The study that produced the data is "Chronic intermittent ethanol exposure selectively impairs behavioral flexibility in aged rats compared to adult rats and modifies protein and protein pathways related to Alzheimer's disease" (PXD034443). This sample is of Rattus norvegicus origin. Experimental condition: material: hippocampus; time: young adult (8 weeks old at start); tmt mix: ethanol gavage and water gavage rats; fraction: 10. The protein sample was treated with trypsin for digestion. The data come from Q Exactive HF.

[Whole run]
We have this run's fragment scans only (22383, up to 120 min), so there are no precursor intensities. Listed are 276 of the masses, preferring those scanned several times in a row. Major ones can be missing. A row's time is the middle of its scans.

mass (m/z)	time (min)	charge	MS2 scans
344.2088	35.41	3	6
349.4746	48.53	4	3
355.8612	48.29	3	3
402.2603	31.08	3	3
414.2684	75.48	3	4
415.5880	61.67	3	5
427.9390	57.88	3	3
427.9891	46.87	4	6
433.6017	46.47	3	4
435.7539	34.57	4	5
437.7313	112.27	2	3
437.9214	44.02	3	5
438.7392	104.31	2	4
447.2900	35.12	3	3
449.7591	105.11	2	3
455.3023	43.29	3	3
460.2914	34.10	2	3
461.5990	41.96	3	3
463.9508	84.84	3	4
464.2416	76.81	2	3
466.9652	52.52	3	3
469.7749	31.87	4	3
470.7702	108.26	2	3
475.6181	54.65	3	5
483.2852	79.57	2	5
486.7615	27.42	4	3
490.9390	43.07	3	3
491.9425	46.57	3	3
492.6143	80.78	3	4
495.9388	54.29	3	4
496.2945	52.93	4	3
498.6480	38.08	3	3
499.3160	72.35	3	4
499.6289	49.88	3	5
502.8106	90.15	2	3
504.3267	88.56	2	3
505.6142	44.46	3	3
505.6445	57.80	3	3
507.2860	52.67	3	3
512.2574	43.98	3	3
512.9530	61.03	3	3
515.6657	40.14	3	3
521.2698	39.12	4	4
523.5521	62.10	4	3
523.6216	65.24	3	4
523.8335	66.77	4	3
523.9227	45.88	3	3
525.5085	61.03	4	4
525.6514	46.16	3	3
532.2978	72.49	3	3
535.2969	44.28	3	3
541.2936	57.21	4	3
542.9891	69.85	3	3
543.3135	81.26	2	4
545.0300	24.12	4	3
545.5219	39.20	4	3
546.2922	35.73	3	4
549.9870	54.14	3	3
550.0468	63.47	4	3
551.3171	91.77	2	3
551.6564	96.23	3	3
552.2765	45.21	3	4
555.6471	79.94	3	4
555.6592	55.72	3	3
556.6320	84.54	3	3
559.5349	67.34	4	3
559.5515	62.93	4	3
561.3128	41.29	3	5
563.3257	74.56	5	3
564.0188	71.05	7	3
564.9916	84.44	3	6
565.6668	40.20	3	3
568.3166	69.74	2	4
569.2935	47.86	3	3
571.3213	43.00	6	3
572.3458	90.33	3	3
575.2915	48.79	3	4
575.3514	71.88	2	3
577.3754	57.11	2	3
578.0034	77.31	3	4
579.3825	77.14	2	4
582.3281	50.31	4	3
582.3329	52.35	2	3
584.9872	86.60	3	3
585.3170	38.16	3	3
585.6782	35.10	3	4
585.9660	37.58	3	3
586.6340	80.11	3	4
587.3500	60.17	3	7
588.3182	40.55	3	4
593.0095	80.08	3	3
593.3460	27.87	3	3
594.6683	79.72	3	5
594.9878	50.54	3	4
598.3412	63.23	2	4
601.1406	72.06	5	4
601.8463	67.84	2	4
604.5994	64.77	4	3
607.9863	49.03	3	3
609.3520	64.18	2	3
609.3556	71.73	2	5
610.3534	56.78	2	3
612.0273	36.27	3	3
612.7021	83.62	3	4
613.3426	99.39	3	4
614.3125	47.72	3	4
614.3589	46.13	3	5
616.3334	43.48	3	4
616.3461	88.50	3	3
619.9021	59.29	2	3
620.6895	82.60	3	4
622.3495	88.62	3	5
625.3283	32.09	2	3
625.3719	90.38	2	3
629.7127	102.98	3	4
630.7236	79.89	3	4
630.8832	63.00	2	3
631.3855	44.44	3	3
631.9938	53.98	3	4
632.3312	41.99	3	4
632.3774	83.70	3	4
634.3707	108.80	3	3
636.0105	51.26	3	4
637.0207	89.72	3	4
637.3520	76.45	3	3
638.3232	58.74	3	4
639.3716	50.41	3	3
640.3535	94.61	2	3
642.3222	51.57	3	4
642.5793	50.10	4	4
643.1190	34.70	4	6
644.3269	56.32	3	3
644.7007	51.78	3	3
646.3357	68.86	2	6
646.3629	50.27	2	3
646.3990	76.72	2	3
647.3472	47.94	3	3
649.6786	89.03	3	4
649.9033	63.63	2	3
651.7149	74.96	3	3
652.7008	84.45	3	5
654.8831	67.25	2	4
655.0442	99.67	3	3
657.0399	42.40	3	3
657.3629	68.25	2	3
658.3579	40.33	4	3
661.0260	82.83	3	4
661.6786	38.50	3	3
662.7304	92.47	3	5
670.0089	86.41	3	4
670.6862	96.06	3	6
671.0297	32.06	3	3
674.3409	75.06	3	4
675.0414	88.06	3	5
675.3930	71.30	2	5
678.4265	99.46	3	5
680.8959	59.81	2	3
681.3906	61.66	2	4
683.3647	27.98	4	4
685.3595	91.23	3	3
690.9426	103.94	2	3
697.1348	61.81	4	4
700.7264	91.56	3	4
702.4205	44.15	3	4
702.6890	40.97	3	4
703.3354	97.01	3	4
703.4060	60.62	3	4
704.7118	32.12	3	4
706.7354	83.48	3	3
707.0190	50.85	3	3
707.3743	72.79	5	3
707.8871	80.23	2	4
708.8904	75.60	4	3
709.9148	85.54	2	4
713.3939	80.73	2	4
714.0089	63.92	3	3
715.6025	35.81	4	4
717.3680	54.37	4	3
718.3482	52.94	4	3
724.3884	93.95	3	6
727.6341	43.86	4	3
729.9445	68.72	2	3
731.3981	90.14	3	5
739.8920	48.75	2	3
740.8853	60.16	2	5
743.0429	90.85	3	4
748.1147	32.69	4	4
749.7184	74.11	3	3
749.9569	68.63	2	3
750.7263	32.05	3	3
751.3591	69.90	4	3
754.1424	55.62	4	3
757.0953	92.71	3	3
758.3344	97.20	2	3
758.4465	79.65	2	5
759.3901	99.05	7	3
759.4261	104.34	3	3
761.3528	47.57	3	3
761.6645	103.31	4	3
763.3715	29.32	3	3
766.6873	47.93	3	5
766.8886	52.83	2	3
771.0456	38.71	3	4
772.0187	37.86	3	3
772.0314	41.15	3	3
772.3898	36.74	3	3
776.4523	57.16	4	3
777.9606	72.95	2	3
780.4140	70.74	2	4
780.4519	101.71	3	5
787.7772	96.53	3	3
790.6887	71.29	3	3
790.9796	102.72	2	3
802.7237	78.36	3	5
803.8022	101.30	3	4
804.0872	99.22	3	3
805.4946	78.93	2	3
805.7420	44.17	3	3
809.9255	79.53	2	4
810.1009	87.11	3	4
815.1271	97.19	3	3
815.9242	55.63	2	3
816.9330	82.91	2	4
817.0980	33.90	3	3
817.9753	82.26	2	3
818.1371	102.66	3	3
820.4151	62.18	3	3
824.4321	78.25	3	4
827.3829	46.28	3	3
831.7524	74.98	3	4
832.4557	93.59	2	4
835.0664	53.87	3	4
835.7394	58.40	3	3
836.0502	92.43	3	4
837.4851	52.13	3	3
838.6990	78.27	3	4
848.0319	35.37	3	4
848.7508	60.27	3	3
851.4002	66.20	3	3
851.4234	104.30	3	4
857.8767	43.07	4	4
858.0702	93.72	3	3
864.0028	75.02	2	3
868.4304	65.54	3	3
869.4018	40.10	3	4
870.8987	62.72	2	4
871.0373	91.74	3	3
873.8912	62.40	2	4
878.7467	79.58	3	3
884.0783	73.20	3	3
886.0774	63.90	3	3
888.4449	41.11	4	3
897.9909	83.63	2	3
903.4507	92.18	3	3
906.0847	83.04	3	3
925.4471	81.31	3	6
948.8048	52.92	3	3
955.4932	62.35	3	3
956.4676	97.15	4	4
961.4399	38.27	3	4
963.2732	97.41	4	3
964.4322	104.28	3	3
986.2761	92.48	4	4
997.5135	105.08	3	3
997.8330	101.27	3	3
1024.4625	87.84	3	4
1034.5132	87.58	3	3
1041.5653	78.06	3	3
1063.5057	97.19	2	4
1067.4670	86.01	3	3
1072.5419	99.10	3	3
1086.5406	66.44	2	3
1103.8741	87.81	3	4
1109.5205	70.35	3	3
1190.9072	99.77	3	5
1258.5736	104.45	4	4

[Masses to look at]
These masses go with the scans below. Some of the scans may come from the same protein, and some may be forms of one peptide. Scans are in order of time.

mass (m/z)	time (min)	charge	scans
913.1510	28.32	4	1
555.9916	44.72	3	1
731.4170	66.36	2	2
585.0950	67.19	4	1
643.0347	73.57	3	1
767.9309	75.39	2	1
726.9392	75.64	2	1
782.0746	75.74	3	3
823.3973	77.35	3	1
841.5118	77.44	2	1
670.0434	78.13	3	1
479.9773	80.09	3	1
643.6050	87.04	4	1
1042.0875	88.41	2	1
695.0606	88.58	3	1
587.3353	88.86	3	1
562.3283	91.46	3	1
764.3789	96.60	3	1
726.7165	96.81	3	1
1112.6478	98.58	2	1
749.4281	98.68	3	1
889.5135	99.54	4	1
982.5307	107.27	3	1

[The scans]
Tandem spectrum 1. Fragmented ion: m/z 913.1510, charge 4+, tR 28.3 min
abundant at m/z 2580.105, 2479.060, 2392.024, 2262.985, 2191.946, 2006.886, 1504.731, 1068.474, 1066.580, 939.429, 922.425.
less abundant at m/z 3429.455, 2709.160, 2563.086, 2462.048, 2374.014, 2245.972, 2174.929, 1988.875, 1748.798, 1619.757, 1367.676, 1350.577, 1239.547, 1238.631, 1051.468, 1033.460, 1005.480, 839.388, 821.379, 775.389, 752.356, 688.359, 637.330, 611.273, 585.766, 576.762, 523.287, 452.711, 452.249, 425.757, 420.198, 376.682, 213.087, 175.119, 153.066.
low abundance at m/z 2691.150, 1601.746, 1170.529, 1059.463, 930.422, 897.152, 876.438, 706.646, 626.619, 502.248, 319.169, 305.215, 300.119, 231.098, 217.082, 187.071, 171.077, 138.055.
Likeliest peptide: [TMTpro]-M[Oxidation]ANDSTETSEAGEEEEDHEGDSENK[TMTpro]ER, 99%
Assignments: 175.12 -> y1+, 187.07 -> int GE, 213.09 -> int TE-H2O, 217.08 -> int SE, 231.10 -> int TE, 305.22 -> tag ion, 425.76 -> y4++, 452.25 -> b1+, 502.25 -> y10+++, 523.29 -> b2+, 626.62 -> y13+++, 637.33 -> b3+, 688.36 -> b4-CH4SO+, 752.36 -> b4+, 775.39 -> b5-CH4SO+, 821.38 -> b5-H2O+, 839.39 -> b5+, 876.44 -> b6-CH4SO+, 897.15 -> precursor-CH4SO++++, 922.43 -> b6-H2O+, 930.42 -> y13-H2O++, 939.43 -> y13++, 1005.48 -> b7-CH4SO+, 1051.47 -> b7-H2O+, 1059.46 -> y15-H2O++, 1066.58 -> y6+, 1068.47 -> y15++, 1170.53 -> b8+, 1238.63 -> y8+, 1239.55 -> b9-H2O+, 1367.68 -> y9+, 1504.73 -> y10+, 1601.75 -> y11-H2O+, 1619.76 -> y11+, 1748.80 -> y12+, 1988.88 -> y14-H2O+, 2006.89 -> y14+, 2174.93 -> y16-H2O+, 2245.97 -> y17-H2O+, 2462.05 -> y19-H2O+, 2563.09 -> y20-H2O+

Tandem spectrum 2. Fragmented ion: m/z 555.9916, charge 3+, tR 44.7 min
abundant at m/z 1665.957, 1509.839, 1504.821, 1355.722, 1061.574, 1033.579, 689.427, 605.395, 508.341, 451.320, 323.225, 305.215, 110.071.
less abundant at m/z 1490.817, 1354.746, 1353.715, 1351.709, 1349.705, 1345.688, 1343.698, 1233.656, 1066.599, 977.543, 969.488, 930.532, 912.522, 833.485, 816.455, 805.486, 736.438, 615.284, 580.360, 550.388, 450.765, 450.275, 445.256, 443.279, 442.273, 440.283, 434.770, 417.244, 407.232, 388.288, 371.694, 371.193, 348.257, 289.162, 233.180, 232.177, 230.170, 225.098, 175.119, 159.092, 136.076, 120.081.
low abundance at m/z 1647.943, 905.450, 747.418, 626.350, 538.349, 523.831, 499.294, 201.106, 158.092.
Likeliest peptide: [TMTpro]-RLDGSPMPGK[TMTpro], 99%
Assignments: 305.22 -> tag ion, 417.24 -> b5++, 451.32 -> y1+, 508.34 -> y2+, 605.40 -> y3+, 689.43 -> b3+, 736.44 -> y4+, 805.49 -> a5+, 816.46 -> b5-NH3+, 833.49 -> b5+, 912.52 -> b6-H2O+, 930.53 -> b6+, 977.54 -> y7+, 1033.58 -> a7+, 1061.57 -> b7+, 1665.96 -> precursor+

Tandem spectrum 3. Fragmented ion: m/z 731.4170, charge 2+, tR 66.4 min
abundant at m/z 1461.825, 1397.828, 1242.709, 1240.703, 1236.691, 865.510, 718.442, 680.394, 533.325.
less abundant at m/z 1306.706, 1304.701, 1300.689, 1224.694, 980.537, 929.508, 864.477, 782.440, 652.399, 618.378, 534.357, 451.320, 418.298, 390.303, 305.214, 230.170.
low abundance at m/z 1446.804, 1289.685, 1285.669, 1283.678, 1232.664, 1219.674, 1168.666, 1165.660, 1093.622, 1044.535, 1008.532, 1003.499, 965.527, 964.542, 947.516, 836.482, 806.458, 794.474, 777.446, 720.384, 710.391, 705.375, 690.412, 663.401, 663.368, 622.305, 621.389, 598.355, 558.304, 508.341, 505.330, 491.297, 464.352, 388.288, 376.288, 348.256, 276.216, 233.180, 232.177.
Likeliest peptide: [TMTpro]-LDFPSM[Oxidation]K[TMTpro], 99%
Assignments: 305.21 -> tag ion, 390.30 -> a1+, 418.30 -> b1+, 451.32 -> y1+, 505.33 -> a2+, 533.33 -> b2+, 534.36 -> y2-CH4SO+, 598.36 -> y2+, 621.39 -> y3-CH4SO+, 652.40 -> a3+, 680.39 -> b3+, 718.44 -> y4-CH4SO+, 777.45 -> b4+, 782.44 -> y4+, 836.48 -> a5+, 864.48 -> b5+, 865.51 -> y5-CH4SO+, 929.51 -> y5+, 947.52 -> b6-CH4SO+, 980.54 -> y6-CH4SO+, 1044.54 -> y6+, 1461.83 -> precursor+

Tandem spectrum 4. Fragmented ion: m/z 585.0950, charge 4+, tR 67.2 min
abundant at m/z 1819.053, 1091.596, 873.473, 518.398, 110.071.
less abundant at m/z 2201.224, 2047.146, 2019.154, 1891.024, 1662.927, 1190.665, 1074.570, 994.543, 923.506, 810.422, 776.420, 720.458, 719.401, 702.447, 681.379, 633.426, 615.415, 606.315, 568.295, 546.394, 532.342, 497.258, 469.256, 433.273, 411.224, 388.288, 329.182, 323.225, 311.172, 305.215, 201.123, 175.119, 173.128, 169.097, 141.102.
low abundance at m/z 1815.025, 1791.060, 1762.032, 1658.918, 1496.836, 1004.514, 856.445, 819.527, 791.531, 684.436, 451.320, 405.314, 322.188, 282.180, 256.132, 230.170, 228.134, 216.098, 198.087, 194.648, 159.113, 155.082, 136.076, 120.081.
Likeliest peptide: K[TMTpro]ISSVQSIVPALEIANAHR, 90%; else [TMTpro]-KISSVQSIVPALEIANAHR, 5%
Assignments, taking the likeliest candidate: 110.07 -> immonium H, 141.10 -> int PA-CO, 169.10 -> int PA, 173.13 -> int IS-CO, 175.12 -> y1+, 198.09 -> int QS-H2O, 201.12 -> int IS, 216.10 -> int QS, 228.13 -> int VQ, 282.18 -> int PAL, 305.22 -> tag ion, 311.17 -> int QSI-H2O, 329.18 -> int QSI, 405.31 -> a1+, 411.22 -> int PALE, 497.26 -> y4+, 518.40 -> a2+, 546.39 -> b2+, 568.30 -> y5+, 615.42 -> b3-H2O+, 633.43 -> b3+, 681.38 -> y6+, 702.45 -> b4-H2O+, 720.46 -> b4+, 791.53 -> a5+, 810.42 -> y7+, 819.53 -> b5+, 923.51 -> y8+, 994.54 -> y9+, 1074.57 -> y10-NH3+, 1091.60 -> y10+, 1190.67 -> y11+

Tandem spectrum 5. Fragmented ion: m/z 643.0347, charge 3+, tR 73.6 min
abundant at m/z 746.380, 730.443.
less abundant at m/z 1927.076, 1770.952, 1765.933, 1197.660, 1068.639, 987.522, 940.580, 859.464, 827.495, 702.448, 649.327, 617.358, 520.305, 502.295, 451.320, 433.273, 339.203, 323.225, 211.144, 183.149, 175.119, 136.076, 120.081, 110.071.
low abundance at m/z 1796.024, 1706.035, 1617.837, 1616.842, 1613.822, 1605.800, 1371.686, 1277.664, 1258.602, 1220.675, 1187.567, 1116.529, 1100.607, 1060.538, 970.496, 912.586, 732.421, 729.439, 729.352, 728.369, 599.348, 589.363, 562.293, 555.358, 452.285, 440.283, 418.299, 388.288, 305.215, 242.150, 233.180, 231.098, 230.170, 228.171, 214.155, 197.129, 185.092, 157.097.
Likeliest peptide: [TMTpro]-QSPLPIQIPSSQATR, 99%
Assignments: 157.10 -> int SP-CO, 175.12 -> y1+, 183.15 -> int PL-CO, 185.09 -> int SP, 211.14 -> int PL, 214.16 -> int IQ-CO, 242.15 -> int IQ, 305.22 -> tag ion, 339.20 -> int PIQ, 433.27 -> b1+, 452.29 -> int LPIQ, 502.30 -> b2-H2O+, 520.31 -> b2+, 562.29 -> y5+, 589.36 -> a3+, 599.35 -> b3-H2O+, 617.36 -> b3+, 649.33 -> y6+, 702.45 -> a4+, 728.37 -> y7-H2O+, 729.35 -> y7-NH3+, 730.44 -> b4+, 746.38 -> y7+, 827.50 -> b5+, 859.46 -> y8+, 912.59 -> a6+, 940.58 -> b6+, 970.50 -> y9-NH3+, 987.52 -> y9+, 1068.64 -> b7+, 1100.61 -> y10+, 1197.66 -> y11+

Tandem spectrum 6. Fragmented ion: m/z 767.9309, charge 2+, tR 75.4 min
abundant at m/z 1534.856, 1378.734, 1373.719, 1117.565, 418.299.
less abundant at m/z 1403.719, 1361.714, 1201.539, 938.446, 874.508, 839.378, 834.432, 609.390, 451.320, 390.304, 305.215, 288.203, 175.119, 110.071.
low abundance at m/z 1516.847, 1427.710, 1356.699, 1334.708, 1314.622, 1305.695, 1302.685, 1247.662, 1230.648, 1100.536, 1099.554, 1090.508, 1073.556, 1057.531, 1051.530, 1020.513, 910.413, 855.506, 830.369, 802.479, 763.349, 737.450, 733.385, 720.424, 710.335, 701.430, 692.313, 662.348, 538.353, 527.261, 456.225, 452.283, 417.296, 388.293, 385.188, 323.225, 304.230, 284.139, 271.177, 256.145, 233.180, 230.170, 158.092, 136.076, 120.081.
Likeliest peptide: [TMTpro]-IPWTAASSELR, 99%
Assignments: 158.09 -> y1-NH3+, 175.12 -> y1+, 256.15 -> int PW-CO, 271.18 -> y2-NH3+, 284.14 -> int PW, 288.20 -> y2+, 305.22 -> tag ion, 385.19 -> int PWT, 390.30 -> a1+, 418.30 -> b1+, 456.23 -> int PWTA, 527.26 -> int PWTAA, 662.35 -> y6+, 701.43 -> b3+, 733.39 -> y7+, 802.48 -> b4+, 834.43 -> y8+, 855.51 -> b5-H2O+, 1020.51 -> y9+, 1099.55 -> y10-H2O+, 1100.54 -> y10-NH3+, 1117.57 -> y10+, 1247.66 -> b9+, 1534.86 -> precursor+

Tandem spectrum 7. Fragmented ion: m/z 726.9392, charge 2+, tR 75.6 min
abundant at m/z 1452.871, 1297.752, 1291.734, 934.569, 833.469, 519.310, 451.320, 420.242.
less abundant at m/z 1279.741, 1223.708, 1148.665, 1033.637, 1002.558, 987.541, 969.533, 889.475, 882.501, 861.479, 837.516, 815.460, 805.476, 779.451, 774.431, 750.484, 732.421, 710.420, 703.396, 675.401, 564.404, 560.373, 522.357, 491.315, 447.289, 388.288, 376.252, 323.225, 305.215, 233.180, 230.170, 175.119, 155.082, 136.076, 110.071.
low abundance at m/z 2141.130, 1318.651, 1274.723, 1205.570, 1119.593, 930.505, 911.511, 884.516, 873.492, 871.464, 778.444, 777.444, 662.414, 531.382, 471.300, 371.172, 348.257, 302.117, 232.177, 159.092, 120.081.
Likeliest peptide: [TMTpro]-DVPSWLK[TMTpro], 99%
Assignments: 159.09 -> immonium W, 305.22 -> tag ion, 371.17 -> int PSW, 420.24 -> b1+, 451.32 -> y1+, 491.32 -> a2+, 519.31 -> b2+, 564.40 -> y2+, 675.40 -> a4+, 703.40 -> b4+, 750.48 -> y3+, 837.52 -> y4+, 861.48 -> a5+, 871.46 -> b5-H2O+, 889.48 -> b5+, 934.57 -> y5+, 1002.56 -> b6+, 1033.64 -> y6+, 1452.87 -> precursor+

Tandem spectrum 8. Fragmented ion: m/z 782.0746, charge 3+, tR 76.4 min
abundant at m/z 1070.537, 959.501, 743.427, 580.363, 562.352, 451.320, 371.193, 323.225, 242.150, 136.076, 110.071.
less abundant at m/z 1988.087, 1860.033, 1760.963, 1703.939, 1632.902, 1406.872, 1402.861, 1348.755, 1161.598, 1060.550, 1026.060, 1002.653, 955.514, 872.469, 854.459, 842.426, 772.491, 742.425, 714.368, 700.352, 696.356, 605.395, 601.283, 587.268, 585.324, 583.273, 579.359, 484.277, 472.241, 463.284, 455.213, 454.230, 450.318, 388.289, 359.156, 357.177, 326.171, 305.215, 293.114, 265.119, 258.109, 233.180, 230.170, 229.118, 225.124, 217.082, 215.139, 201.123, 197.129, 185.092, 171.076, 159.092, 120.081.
Likeliest peptide: IQEITEQLDITTSEYEK[TMTpro], 99%
Assignments: 136.08 -> immonium Y, 197.13 -> int IT-H2O, 201.12 -> int LD-CO, 215.14 -> int IT, 217.08 -> int SE, 225.12 -> b2-NH3+, 229.12 -> int LD, 242.15 -> b2+, 258.11 -> int QE, 265.12 -> int EY-CO, 293.11 -> int EY, 305.22 -> tag ion, 357.18 -> int QLD, 359.16 -> int TEQ, 371.19 -> b3+, 451.32 -> y1+, 472.24 -> int QEIT, 484.28 -> b4+, 562.35 -> y2-H2O+, 580.36 -> y2+, 585.32 -> b5+, 696.36 -> b6-H2O+, 714.37 -> b6+, 743.43 -> y3+, 842.43 -> b7+, 854.46 -> y4-H2O+, 872.47 -> y4+, 955.51 -> b8+, 959.50 -> y5+, 1060.55 -> y6+, 1070.54 -> b9+, 1161.60 -> y7+

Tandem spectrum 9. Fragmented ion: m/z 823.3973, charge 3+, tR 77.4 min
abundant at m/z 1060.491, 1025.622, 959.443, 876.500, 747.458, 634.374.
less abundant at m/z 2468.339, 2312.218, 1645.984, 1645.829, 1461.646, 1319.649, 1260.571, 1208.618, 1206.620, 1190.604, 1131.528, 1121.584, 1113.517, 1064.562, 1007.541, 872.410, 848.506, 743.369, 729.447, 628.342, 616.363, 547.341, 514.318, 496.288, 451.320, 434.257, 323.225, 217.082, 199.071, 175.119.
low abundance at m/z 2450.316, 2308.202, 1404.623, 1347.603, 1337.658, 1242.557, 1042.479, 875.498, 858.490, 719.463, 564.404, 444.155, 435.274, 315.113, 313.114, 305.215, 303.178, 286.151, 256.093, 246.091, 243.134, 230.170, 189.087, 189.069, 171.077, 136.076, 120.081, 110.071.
Likeliest peptide: [TMTpro]-ELSLEMGGSEATSEDDPLQR, 99%
Assignments: 171.08 -> int TS-H2O, 175.12 -> y1+, 189.07 -> int MG, 189.09 -> int TS, 199.07 -> int SE-H2O, 217.08 -> int SE, 243.13 -> int LE, 246.09 -> int MGG, 286.15 -> y2-NH3+, 303.18 -> y2+, 305.22 -> tag ion, 434.26 -> b1+, 496.29 -> y4-NH3+, 547.34 -> b2+, 616.36 -> b3-H2O+, 628.34 -> y5+, 634.37 -> b3+, 719.46 -> a4+, 729.45 -> b4-H2O+, 743.37 -> y6+, 747.46 -> b4+, 848.51 -> a5+, 858.49 -> b5-H2O+, 872.41 -> y7+, 876.50 -> b5+, 959.44 -> y8+, 1007.54 -> b6+, 1042.48 -> y9-H2O+, 1060.49 -> y9+, 1064.56 -> b7+, 1113.52 -> y10-H2O+, 1121.58 -> b8+, 1131.53 -> y10+, 1190.60 -> b9-H2O+, 1208.62 -> b9+, 1242.56 -> y11-H2O+, 1260.57 -> y11+, 1319.65 -> b10-H2O+, 1337.66 -> b10+, 1347.60 -> y12+, 1404.62 -> y13+, 1461.65 -> y14+

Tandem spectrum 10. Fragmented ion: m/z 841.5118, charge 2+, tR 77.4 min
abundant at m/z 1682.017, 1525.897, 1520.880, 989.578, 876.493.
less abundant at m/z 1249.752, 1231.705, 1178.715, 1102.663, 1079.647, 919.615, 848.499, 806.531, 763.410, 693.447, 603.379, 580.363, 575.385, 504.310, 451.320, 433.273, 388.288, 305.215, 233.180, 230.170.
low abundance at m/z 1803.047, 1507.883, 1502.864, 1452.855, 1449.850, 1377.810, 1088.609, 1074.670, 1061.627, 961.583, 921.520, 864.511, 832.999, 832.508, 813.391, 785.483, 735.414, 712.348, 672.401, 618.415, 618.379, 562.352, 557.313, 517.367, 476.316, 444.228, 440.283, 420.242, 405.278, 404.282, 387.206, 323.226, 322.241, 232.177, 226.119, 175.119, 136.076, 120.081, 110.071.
Likeliest peptide: [TMTpro]-QAVC[Carbamidomethyl]ILIEK[TMTpro], 99%
Assignments: 305.22 -> tag ion, 387.21 -> int C[Carbamidomethyl]IL, 405.28 -> a1+, 433.27 -> b1+, 444.23 -> int AVC[Carbamidomethyl]I, 451.32 -> y1+, 476.32 -> a2+, 504.31 -> b2+, 562.35 -> y2-H2O+, 575.39 -> a3+, 580.36 -> y2+, 603.38 -> b3+, 693.45 -> y3+, 735.41 -> a4+, 763.41 -> b4+, 806.53 -> y4+, 832.51 -> precursor-H2O++, 833.00 -> precursor-NH3++, 848.50 -> a5+, 876.49 -> b5+, 919.62 -> y5+, 961.58 -> a6+, 989.58 -> b6+, 1061.63 -> y6-H2O+, 1074.67 -> a7+, 1079.65 -> y6+, 1102.66 -> b7+, 1178.72 -> y7+, 1231.71 -> b8+, 1249.75 -> y8+, 1682.02 -> precursor+

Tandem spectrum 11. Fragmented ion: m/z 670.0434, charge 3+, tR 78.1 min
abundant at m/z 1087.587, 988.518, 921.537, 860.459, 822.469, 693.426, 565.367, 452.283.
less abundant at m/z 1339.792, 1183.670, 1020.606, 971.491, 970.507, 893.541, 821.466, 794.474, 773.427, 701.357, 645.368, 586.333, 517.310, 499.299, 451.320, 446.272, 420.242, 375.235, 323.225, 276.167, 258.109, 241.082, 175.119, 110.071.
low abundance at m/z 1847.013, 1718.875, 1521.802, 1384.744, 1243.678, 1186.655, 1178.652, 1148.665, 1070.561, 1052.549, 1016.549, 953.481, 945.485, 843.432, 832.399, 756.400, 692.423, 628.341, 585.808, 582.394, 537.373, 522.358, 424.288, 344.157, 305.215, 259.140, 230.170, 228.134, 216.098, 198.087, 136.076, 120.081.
Likeliest peptide: [TMTpro]-FIQEVVQSQQAAVTR, 99%
Assignments: 120.08 -> immonium F, 175.12 -> y1+, 198.09 -> int QS-H2O, 216.10 -> int QS, 228.13 -> int VQ, 258.11 -> int QE, 259.14 -> y2-NH3+, 276.17 -> y2+, 305.22 -> tag ion, 344.16 -> int QSQ, 375.24 -> y3+, 424.29 -> a1+, 446.27 -> y4+, 452.28 -> b1+, 499.30 -> y5-H2O+, 517.31 -> y5+, 537.37 -> a2+, 565.37 -> b2+, 628.34 -> y6-NH3+, 645.37 -> y6+, 693.43 -> b3+, 756.40 -> y7-NH3+, 773.43 -> y7+, 794.47 -> a4+, 822.47 -> b4+, 843.43 -> y8-NH3+, 860.46 -> y8+, 893.54 -> a5+, 921.54 -> b5+, 970.51 -> y9-H2O+, 971.49 -> y9-NH3+, 988.52 -> y9+, 1020.61 -> b6+, 1070.56 -> y10-NH3+, 1087.59 -> y10+, 1148.67 -> b7+, 1186.66 -> y11+

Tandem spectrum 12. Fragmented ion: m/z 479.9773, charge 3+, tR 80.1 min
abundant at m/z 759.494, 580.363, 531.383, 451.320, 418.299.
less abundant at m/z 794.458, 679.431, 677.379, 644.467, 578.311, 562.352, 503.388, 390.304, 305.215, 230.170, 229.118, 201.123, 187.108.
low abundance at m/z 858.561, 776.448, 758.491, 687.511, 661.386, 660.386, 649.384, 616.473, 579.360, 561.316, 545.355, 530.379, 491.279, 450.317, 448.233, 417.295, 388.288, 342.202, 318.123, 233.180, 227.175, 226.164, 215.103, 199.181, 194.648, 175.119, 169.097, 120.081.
Likeliest peptide: [TMTpro]-LILDVEK[TMTpro], 99%
Assignments: 187.11 -> int DV-CO, 199.18 -> int IL-CO, 201.12 -> int LD-CO, 215.10 -> int DV, 226.16 -> y1++, 227.18 -> int IL, 229.12 -> int LD, 305.22 -> tag ion, 342.20 -> int ILD, 390.30 -> a1+, 418.30 -> b1+, 451.32 -> y1+, 503.39 -> a2+, 531.38 -> b2+, 562.35 -> y2-H2O+, 580.36 -> y2+, 616.47 -> a3+, 644.47 -> b3+, 679.43 -> y3+, 759.49 -> b4+, 776.45 -> y4-H2O+, 794.46 -> y4+, 858.56 -> b5+

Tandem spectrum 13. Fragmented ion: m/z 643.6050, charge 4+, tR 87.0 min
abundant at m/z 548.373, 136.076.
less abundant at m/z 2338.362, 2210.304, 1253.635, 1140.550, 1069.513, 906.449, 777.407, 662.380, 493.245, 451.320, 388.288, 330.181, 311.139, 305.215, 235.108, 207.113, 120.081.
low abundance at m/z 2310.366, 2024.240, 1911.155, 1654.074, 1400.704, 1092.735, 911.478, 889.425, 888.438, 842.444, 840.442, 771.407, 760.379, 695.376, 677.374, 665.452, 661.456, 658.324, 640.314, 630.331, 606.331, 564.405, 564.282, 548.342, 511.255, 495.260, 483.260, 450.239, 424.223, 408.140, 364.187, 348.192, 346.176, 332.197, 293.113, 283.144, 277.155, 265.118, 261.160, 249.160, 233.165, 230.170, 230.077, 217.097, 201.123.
Likeliest peptide: FSLYFLAYEDK[TMTpro]NDIPK[TMTpro], 99%
Assignments: 120.08 -> immonium F, 136.08 -> immonium Y, 201.12 -> int SL, 207.11 -> a2+, 217.10 -> b2-H2O+, 230.08 -> int ND, 233.17 -> int FL-CO, 235.11 -> b2+, 249.16 -> int LY-CO, 261.16 -> int FL, 265.12 -> int YE-CO, 277.16 -> int LY, 283.14 -> int YF-CO, 293.11 -> int YE, 305.22 -> tag ion, 311.14 -> int YF, 330.18 -> b3-H2O+, 332.20 -> int FLA, 346.18 -> int SLY-H2O, 348.19 -> b3+, 364.19 -> int SLY, 408.14 -> int YED, 424.22 -> int LYF, 451.32 -> y1+, 483.26 -> a4+, 493.25 -> b4-H2O+, 495.26 -> int YFLA, 511.26 -> b4+, 548.37 -> y2+, 630.33 -> a5+, 640.31 -> b5-H2O+, 658.32 -> b5+, 661.46 -> y3+, 662.38 -> int DK[TMTpro]N, 771.41 -> b6+, 777.41 -> int DK[TMTpro]ND, 840.44 -> int YEDK[TMTpro], 842.44 -> b7+

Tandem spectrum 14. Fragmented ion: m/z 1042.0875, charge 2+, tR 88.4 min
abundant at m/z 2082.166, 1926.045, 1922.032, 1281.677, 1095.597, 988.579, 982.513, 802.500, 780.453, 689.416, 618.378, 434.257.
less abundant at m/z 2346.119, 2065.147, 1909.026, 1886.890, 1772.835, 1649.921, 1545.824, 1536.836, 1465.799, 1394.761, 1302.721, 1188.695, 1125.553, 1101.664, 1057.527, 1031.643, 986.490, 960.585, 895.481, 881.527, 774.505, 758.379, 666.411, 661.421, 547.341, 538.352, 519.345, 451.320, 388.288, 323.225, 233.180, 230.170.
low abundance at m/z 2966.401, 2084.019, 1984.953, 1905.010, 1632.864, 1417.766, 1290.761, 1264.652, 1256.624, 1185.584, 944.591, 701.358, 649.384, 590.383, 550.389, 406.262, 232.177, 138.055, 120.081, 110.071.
Likeliest peptide: [TMTpro]-ELAALWLSDNQSK[TMTpro], 99%
Assignments: 406.26 -> a1+, 434.26 -> b1+, 451.32 -> y1+, 519.35 -> a2+, 538.35 -> y2+, 547.34 -> b2+, 590.38 -> a3+, 618.38 -> b3+, 649.38 -> y3-NH3+, 661.42 -> a4+, 666.41 -> y3+, 689.42 -> b4+, 774.51 -> a5+, 780.45 -> y4+, 802.50 -> b5+, 895.48 -> y5+, 960.59 -> a6+, 982.51 -> y6+, 988.58 -> b6+, 1095.60 -> y7+, 1101.66 -> b7+, 1188.70 -> b8+, 1264.65 -> y8-NH3+, 1281.68 -> y8+, 1394.76 -> y9+, 1417.77 -> b10+, 1465.80 -> y10+, 1536.84 -> y11+, 1545.82 -> b11+, 1632.86 -> b12+, 1649.92 -> y12+

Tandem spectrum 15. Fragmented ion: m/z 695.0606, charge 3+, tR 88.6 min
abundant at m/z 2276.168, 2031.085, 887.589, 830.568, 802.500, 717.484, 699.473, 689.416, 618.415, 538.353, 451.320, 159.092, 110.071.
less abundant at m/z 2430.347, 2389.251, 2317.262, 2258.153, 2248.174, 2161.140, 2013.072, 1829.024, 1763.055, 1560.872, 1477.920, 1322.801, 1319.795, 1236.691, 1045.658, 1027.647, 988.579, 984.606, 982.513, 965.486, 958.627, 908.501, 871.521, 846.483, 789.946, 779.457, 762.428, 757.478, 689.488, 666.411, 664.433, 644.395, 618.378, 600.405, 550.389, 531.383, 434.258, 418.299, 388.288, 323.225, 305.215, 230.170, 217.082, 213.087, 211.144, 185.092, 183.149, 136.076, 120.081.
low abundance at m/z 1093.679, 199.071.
Same neutral mass as scan 14, at another charge and at about the same time. Shared peaks include scan 14's b3+, b4+, b5+, b6+, y1+, y2+, y3+ and y6+.
Likeliest peptide: [TMTpro]-ELAALWLSDNQSK[TMTpro], 99%
Assignments: 159.09 -> immonium W, 305.22 -> tag ion, 434.26 -> b1+, 451.32 -> y1+, 538.35 -> y2+, 618.38 -> b3+, 666.41 -> y3+, 689.42 -> b4+, 802.50 -> b5+, 965.49 -> y6-NH3+, 982.51 -> y6+, 988.58 -> b6+

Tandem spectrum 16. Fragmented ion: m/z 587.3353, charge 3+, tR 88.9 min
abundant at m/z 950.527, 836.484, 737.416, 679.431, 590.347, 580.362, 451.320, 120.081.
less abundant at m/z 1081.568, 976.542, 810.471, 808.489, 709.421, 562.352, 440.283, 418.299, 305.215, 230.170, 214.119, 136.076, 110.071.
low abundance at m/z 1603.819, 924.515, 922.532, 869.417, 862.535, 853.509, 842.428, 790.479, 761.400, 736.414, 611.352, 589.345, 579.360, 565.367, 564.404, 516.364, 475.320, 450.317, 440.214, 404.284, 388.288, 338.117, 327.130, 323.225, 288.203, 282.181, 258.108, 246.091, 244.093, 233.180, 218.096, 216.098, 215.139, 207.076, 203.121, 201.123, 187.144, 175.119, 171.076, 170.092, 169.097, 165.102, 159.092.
Likeliest peptide: [TMTpro]-LGDFVNMVEK[TMTpro], 99%
Assignments: 120.08 -> immonium F, 214.12 -> int VN, 218.10 -> int NM-CO, 246.09 -> int NM, 305.22 -> tag ion, 418.30 -> b1+, 451.32 -> y1+, 475.32 -> b2+, 562.35 -> a3+, 580.36 -> y2+, 590.35 -> b3+, 679.43 -> y3+, 709.42 -> a4+, 737.42 -> b4+, 808.49 -> a5+, 810.47 -> y4+, 836.48 -> b5+, 922.53 -> a6+, 924.52 -> y5+, 950.53 -> b6+, 1081.57 -> b7+

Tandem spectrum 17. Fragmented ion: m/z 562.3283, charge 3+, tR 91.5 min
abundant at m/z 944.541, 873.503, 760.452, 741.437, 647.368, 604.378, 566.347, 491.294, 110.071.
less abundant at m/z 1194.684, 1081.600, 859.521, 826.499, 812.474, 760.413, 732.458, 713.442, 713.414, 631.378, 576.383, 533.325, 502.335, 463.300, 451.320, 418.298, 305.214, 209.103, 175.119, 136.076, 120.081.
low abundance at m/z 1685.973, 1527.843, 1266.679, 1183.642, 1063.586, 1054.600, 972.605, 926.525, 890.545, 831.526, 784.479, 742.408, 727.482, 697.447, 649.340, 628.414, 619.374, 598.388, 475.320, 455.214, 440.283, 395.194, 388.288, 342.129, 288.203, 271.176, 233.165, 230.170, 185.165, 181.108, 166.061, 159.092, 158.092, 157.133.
Likeliest peptide: [TMTpro]-WIHALEETILR, 99%
Assignments: 110.07 -> immonium H, 158.09 -> y1-NH3+, 159.09 -> immonium W, 175.12 -> y1+, 181.11 -> int HA-CO, 209.10 -> int HA, 271.18 -> y2-NH3+, 288.20 -> y2+, 305.21 -> tag ion, 463.30 -> a1+, 491.29 -> b1+, 502.34 -> y4+, 576.38 -> a2+, 604.38 -> b2+, 631.38 -> y5+, 713.44 -> a3+, 741.44 -> b3+, 742.41 -> y6-H2O+, 760.41 -> y6+, 784.48 -> a4+, 812.47 -> b4+, 873.50 -> y7+, 926.53 -> y8-H2O+, 944.54 -> y8+, 1054.60 -> b6+, 1063.59 -> y9-H2O+, 1081.60 -> y9+, 1183.64 -> b7+, 1194.68 -> y10+, 1266.68 -> b8-H2O+

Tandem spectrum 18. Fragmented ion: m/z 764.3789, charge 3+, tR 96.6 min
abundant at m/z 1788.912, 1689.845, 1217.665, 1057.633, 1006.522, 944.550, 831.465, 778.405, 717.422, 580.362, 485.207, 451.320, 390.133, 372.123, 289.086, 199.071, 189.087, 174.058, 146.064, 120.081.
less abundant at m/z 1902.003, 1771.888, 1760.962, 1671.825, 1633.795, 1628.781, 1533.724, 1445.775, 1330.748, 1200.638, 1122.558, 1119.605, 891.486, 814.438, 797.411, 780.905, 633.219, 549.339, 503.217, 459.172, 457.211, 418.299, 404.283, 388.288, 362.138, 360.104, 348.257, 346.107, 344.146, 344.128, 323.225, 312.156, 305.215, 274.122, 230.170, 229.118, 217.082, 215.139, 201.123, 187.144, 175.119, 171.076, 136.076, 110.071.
Likeliest peptide: [Acetyl]-MDTLVEDDIC[Carbamidomethyl]ILNHEK[TMTpro], 99%
Assignments: 110.07 -> immonium H, 146.06 -> a1+, 174.06 -> b1+, 187.14 -> int TL-CO, 189.09 -> int DT-CO, 199.07 -> int DT-H2O, 201.12 -> int VE-CO, 215.14 -> int TL, 217.08 -> int DT, 229.12 -> int VE, 274.12 -> int IC[Carbamidomethyl], 289.09 -> b2+, 305.22 -> tag ion, 344.15 -> int VED, 360.10 -> int EDD, 362.14 -> a3+, 372.12 -> b3-H2O+, 390.13 -> b3+, 451.32 -> y1+, 459.17 -> int VEDD, 485.21 -> b4-H2O+, 503.22 -> b4+, 580.36 -> y2+, 717.42 -> y3+, 780.91 -> y10++, 814.44 -> y4-NH3+, 831.47 -> y4+, 944.55 -> y5+, 1057.63 -> y6+, 1200.64 -> y7-NH3+, 1217.67 -> y7+, 1330.75 -> y8+, 1445.78 -> y9+, 1671.83 -> y11-H2O+, 1689.85 -> y11+, 1771.89 -> y12-NH3+, 1788.91 -> y12+, 1902.00 -> y13+

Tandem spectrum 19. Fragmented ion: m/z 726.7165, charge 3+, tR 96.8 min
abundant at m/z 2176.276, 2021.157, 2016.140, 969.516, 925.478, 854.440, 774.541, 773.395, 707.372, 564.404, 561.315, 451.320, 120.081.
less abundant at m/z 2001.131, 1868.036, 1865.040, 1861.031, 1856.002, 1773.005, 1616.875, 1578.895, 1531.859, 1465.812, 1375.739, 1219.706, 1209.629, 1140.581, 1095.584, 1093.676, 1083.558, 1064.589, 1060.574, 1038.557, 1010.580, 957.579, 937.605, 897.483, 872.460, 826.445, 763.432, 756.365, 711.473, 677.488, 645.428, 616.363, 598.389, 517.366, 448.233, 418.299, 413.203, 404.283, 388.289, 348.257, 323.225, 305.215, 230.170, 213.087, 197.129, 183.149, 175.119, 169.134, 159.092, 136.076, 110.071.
Likeliest peptide: [TMTpro]-LEC[Carbamidomethyl]FALGNPVPDISWR, 99%
Assignments: 120.08 -> immonium F, 159.09 -> immonium W, 175.12 -> y1+, 305.22 -> tag ion, 413.20 -> int PDIS, 418.30 -> b1+, 448.23 -> y3+, 561.32 -> y4+, 707.37 -> b3+, 756.37 -> y6-NH3+, 773.40 -> y6+, 826.45 -> a4+, 854.44 -> b4+, 872.46 -> y7+, 897.48 -> a5+, 925.48 -> b5+, 969.52 -> y8+, 1038.56 -> b6+, 1083.56 -> y9+, 1095.58 -> b7+, 1140.58 -> y10+, 1209.63 -> b8+

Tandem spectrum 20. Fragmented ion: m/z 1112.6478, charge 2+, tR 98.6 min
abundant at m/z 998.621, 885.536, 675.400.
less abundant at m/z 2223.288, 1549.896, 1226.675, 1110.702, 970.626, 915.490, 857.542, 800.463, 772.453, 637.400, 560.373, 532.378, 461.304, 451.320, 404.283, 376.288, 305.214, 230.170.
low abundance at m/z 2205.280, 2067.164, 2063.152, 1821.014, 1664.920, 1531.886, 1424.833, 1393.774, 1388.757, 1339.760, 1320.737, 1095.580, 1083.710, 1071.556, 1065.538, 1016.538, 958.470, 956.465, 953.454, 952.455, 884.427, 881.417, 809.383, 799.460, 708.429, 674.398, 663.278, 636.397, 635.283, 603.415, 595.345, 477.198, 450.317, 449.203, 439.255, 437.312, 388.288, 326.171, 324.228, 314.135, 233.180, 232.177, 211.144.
Likeliest peptide: [TMTpro]-VGVDPLIIPTDYWK[TMTpro], 99%
Assignments: 211.14 -> int PL, 305.21 -> tag ion, 314.14 -> int PTD, 324.23 -> int PLI, 326.17 -> int DPL, 376.29 -> a1+, 404.28 -> b1+, 437.31 -> int PLII, 439.26 -> int DPLI, 451.32 -> y1+, 461.30 -> b2+, 477.20 -> int PTDY, 532.38 -> a3+, 560.37 -> b3+, 637.40 -> y2+, 663.28 -> int PTDYW, 675.40 -> b4+, 772.45 -> b5+, 800.46 -> y3+, 857.54 -> a6+, 885.54 -> b6+, 915.49 -> y4+, 970.63 -> a7+, 998.62 -> b7+, 1016.54 -> y5+, 1095.58 -> y6-H2O+, 1226.68 -> y7+, 1339.76 -> y8+, 1424.83 -> b11+, 1531.89 -> y10-H2O+, 1549.90 -> y10+, 1664.92 -> y11+, 1821.01 -> y13+

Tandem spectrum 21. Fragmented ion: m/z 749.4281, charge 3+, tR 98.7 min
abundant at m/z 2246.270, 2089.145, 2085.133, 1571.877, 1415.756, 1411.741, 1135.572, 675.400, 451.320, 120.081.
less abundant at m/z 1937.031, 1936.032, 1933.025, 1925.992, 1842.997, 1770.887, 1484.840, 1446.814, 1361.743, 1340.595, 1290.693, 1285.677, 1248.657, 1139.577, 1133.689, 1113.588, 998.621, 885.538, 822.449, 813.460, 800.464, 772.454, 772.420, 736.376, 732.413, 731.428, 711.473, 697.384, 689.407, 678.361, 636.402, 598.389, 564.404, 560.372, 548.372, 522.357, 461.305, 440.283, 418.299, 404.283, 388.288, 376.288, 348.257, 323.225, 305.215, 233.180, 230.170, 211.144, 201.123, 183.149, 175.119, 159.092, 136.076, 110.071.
Relative to scan 20, this peptide measures about 21.98 Da heavier. Recurring here: that scan's b2+, b3+, b4+, b5+, b6+, b7+, y1+ and y3+. Moved by the same mass: that scan's b11+ to 1446.81, y7+ to 1248.66, y8+ to 1361.74, y10+ to 1571.88, y13+ to 1843.00.
Likeliest peptide: [TMTpro]-VGVDPLIIPTDYWK[TMTpro] and a sodium ion in place of a proton (+21.982 Da), position not fixed by the fragments, 90%
Assignments: 136.08 -> immonium Y, 159.09 -> immonium W, 305.22 -> tag ion, 376.29 -> a1+, 404.28 -> b1+, 451.32 -> y1+, 461.31 -> b2+, 560.37 -> b3+, 675.40 -> b4+, 772.45 -> b5+, 800.46 -> y3+, 885.54 -> b6+, 998.62 -> b7+, 1135.57 -> y6+, 1248.66 -> y7+, 1361.74 -> y8+, 1446.81 -> b11+, 1571.88 -> y10+, 1843.00 -> y13+, 2246.27 -> precursor+

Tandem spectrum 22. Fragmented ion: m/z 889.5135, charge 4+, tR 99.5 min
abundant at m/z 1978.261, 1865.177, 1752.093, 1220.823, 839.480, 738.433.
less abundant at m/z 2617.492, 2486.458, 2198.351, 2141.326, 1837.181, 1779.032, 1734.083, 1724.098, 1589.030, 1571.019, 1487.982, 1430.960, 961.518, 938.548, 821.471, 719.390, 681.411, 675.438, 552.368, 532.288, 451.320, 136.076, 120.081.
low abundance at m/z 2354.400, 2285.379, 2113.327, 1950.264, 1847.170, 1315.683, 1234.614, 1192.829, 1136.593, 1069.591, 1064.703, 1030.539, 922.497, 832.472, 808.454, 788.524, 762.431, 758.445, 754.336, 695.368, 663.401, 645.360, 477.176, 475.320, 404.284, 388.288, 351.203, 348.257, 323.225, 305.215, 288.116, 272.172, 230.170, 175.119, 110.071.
Likeliest peptide: [TMTpro]-GLSLLK[TMTpro]PLGTYILYGSSNMVTGETK[TMTpro], 99%
Assignments: 136.08 -> immonium Y, 305.22 -> tag ion, 451.32 -> y1+, 475.32 -> b2+, 552.37 -> y2+, 645.36 -> int PLGTYI, 663.40 -> y3-H2O+, 675.44 -> b4+, 681.41 -> y3+, 738.43 -> y4+, 788.52 -> b5+, 821.47 -> y5-H2O+, 839.48 -> y5+, 938.55 -> y6+, 1069.59 -> y7+, 1192.83 -> a6+, 1220.82 -> b6+, 1430.96 -> b8+, 1487.98 -> b9+, 1571.02 -> b10-H2O+, 1589.03 -> b10+, 1724.10 -> a11+, 1734.08 -> b11-H2O+, 1752.09 -> b11+, 1837.18 -> a12+, 1847.17 -> b12-H2O+, 1865.18 -> b12+, 1950.26 -> a13+, 1978.26 -> b13+, 2113.33 -> a14+, 2141.33 -> b14+, 2198.35 -> b15+, 2285.38 -> b16+, 2354.40 -> b17-H2O+, 2486.46 -> b18+, 2617.49 -> b19+

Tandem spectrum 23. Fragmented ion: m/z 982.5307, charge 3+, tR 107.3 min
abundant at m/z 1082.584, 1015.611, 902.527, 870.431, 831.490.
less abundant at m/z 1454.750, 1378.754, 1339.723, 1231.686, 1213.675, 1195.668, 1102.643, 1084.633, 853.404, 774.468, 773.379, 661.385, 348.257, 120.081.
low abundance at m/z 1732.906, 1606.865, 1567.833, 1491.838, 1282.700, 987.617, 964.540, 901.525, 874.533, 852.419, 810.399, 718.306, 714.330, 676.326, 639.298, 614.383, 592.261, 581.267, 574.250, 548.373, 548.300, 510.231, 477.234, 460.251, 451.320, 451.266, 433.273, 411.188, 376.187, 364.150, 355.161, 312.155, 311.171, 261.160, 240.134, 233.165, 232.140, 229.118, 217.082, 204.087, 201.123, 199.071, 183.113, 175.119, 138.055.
Likeliest peptide: [TMTpro]-QDLLGAISEFLDGSIVIPPSEVEGR, 99%
Assignments: 120.08 -> immonium F, 175.12 -> y1+, 183.11 -> int IS-H2O, 199.07 -> int SE-H2O, 201.12 -> int IS, 217.08 -> int SE, 229.12 -> int DL, 232.14 -> y2+, 233.17 -> int FL-CO, 261.16 -> int FL, 364.15 -> int SEF, 376.19 -> int FLD, 411.19 -> int PPSE, 433.27 -> b1+, 460.25 -> y4+, 477.23 -> int ISEF, 548.30 -> b2+, 639.30 -> int PPSEVE, 661.39 -> b3+, 676.33 -> y6+, 773.38 -> y7+, 774.47 -> b4+, 831.49 -> b5+, 852.42 -> y8-H2O+, 853.40 -> y8-NH3+, 870.43 -> y8+, 874.53 -> a6+, 902.53 -> b6+, 987.62 -> a7+, 1015.61 -> b7+, 1082.58 -> y10+, 1084.63 -> b8-H2O+, 1102.64 -> b8+, 1195.67 -> y11+, 1213.68 -> b9-H2O+, 1231.69 -> b9+, 1282.70 -> y12+, 1339.72 -> y13+, 1378.75 -> b10+, 1454.75 -> y14+, 1491.84 -> b11+, 1567.83 -> y15+, 1606.87 -> b12+, 1732.91 -> b14-H2O+

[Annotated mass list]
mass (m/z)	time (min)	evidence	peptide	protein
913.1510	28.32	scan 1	[TMTpro]-M[Oxidation]ANDSTETSEAGEEEEDHEGDSENK[TMTpro]ER	Vat1l
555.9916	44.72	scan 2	[TMTpro]-RLDGSPMPGK[TMTpro]	Cntn6
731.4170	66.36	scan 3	[TMTpro]-LDFPSM[Oxidation]K[TMTpro]	Glo1
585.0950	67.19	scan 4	K[TMTpro]ISSVQSIVPALEIANAHR (site uncertain)	Hspd1
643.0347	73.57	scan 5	[TMTpro]-QSPLPIQIPSSQATR	Lrrc7
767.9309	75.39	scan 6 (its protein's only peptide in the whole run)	[TMTpro]-IPWTAASSELR	Slirp (rests on one peptide)
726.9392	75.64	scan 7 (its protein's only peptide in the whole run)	[TMTpro]-DVPSWLK[TMTpro]	Samd4b (rests on one peptide)
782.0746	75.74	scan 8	IQEITEQLDITTSEYEK[TMTpro]	Hspd1
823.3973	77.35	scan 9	[TMTpro]-ELSLEMGGSEATSEDDPLQR	Slc4a3
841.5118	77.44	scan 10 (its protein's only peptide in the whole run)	[TMTpro]-QAVC[Carbamidomethyl]ILIEK[TMTpro]	Tubulin-specific chaperone D (A6HLP7) (rests on one peptide)
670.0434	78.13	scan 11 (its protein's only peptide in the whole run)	[TMTpro]-FIQEVVQSQQAAVTR	Arhgef1 (rests on one peptide)
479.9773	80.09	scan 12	[TMTpro]-LILDVEK[TMTpro]	Vat1l
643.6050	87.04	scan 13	FSLYFLAYEDK[TMTpro]NDIPK[TMTpro]	Glo1
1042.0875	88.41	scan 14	[TMTpro]-ELAALWLSDNQSK[TMTpro]	Lrrc7
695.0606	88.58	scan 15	[TMTpro]-ELAALWLSDNQSK[TMTpro]	Lrrc7
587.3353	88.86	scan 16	[TMTpro]-LGDFVNMVEK[TMTpro]	Hspd1
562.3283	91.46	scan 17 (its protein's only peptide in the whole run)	[TMTpro]-WIHALEETILR	Osbpl9 (rests on one peptide)
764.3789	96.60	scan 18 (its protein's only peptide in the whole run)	[Acetyl]-MDTLVEDDIC[Carbamidomethyl]ILNHEK[TMTpro]	Azi2 (rests on one peptide)
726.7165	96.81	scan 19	[TMTpro]-LEC[Carbamidomethyl]FALGNPVPDISWR	Cntn6
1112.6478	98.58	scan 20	[TMTpro]-VGVDPLIIPTDYWK[TMTpro]	Xpnpep1
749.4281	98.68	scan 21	[TMTpro]-VGVDPLIIPTDYWK[TMTpro] with a sodium ion in place of a proton (+21.982 Da); the site is not settled	Xpnpep1
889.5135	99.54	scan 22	[TMTpro]-GLSLLK[TMTpro]PLGTYILYGSSNMVTGETK[TMTpro]	Vat1l
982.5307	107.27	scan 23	[TMTpro]-QDLLGAISEFLDGSIVIPPSEVEGR	Slc4a3

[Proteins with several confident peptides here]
- Scans 1, 12 and 22: 3 peptides of Vesicle amine transport 1-like (Vat1l, M0R3N4). These scans cover residues 260-284, 374-380 and 386-412 of its 417 residues.
- Scans 2 and 19: 2 peptides of Contactin-6 (Cntn6, P97528). These scans cover residues 247-272 of its 1028 residues.
- Scans 3 and 13: 2 peptides of Lactoylglutathione lyase (Glo1, Q6P7Q4). These scans cover residues 61-83 of its 184 residues.
- Scans 4, 8 and 16: 3 peptides of 60 kDa heat shock protein, mitochondrial (Hspd1, P63039). These scans cover residues 250-268, 371-387 and 507-516 of its 573 residues.
- Scans 5, 14 and 15: 2 peptides of Leucine-rich repeat-containing protein 7 (Lrrc7, P70587). These scans cover residues 392-404 and 1362-1376 of its 1490 residues.
- Scans 9 and 23: 2 peptides of Anion exchange protein 3 (Slc4a3, P23348). These scans cover residues 594-618 and 657-676 of its 1227 residues.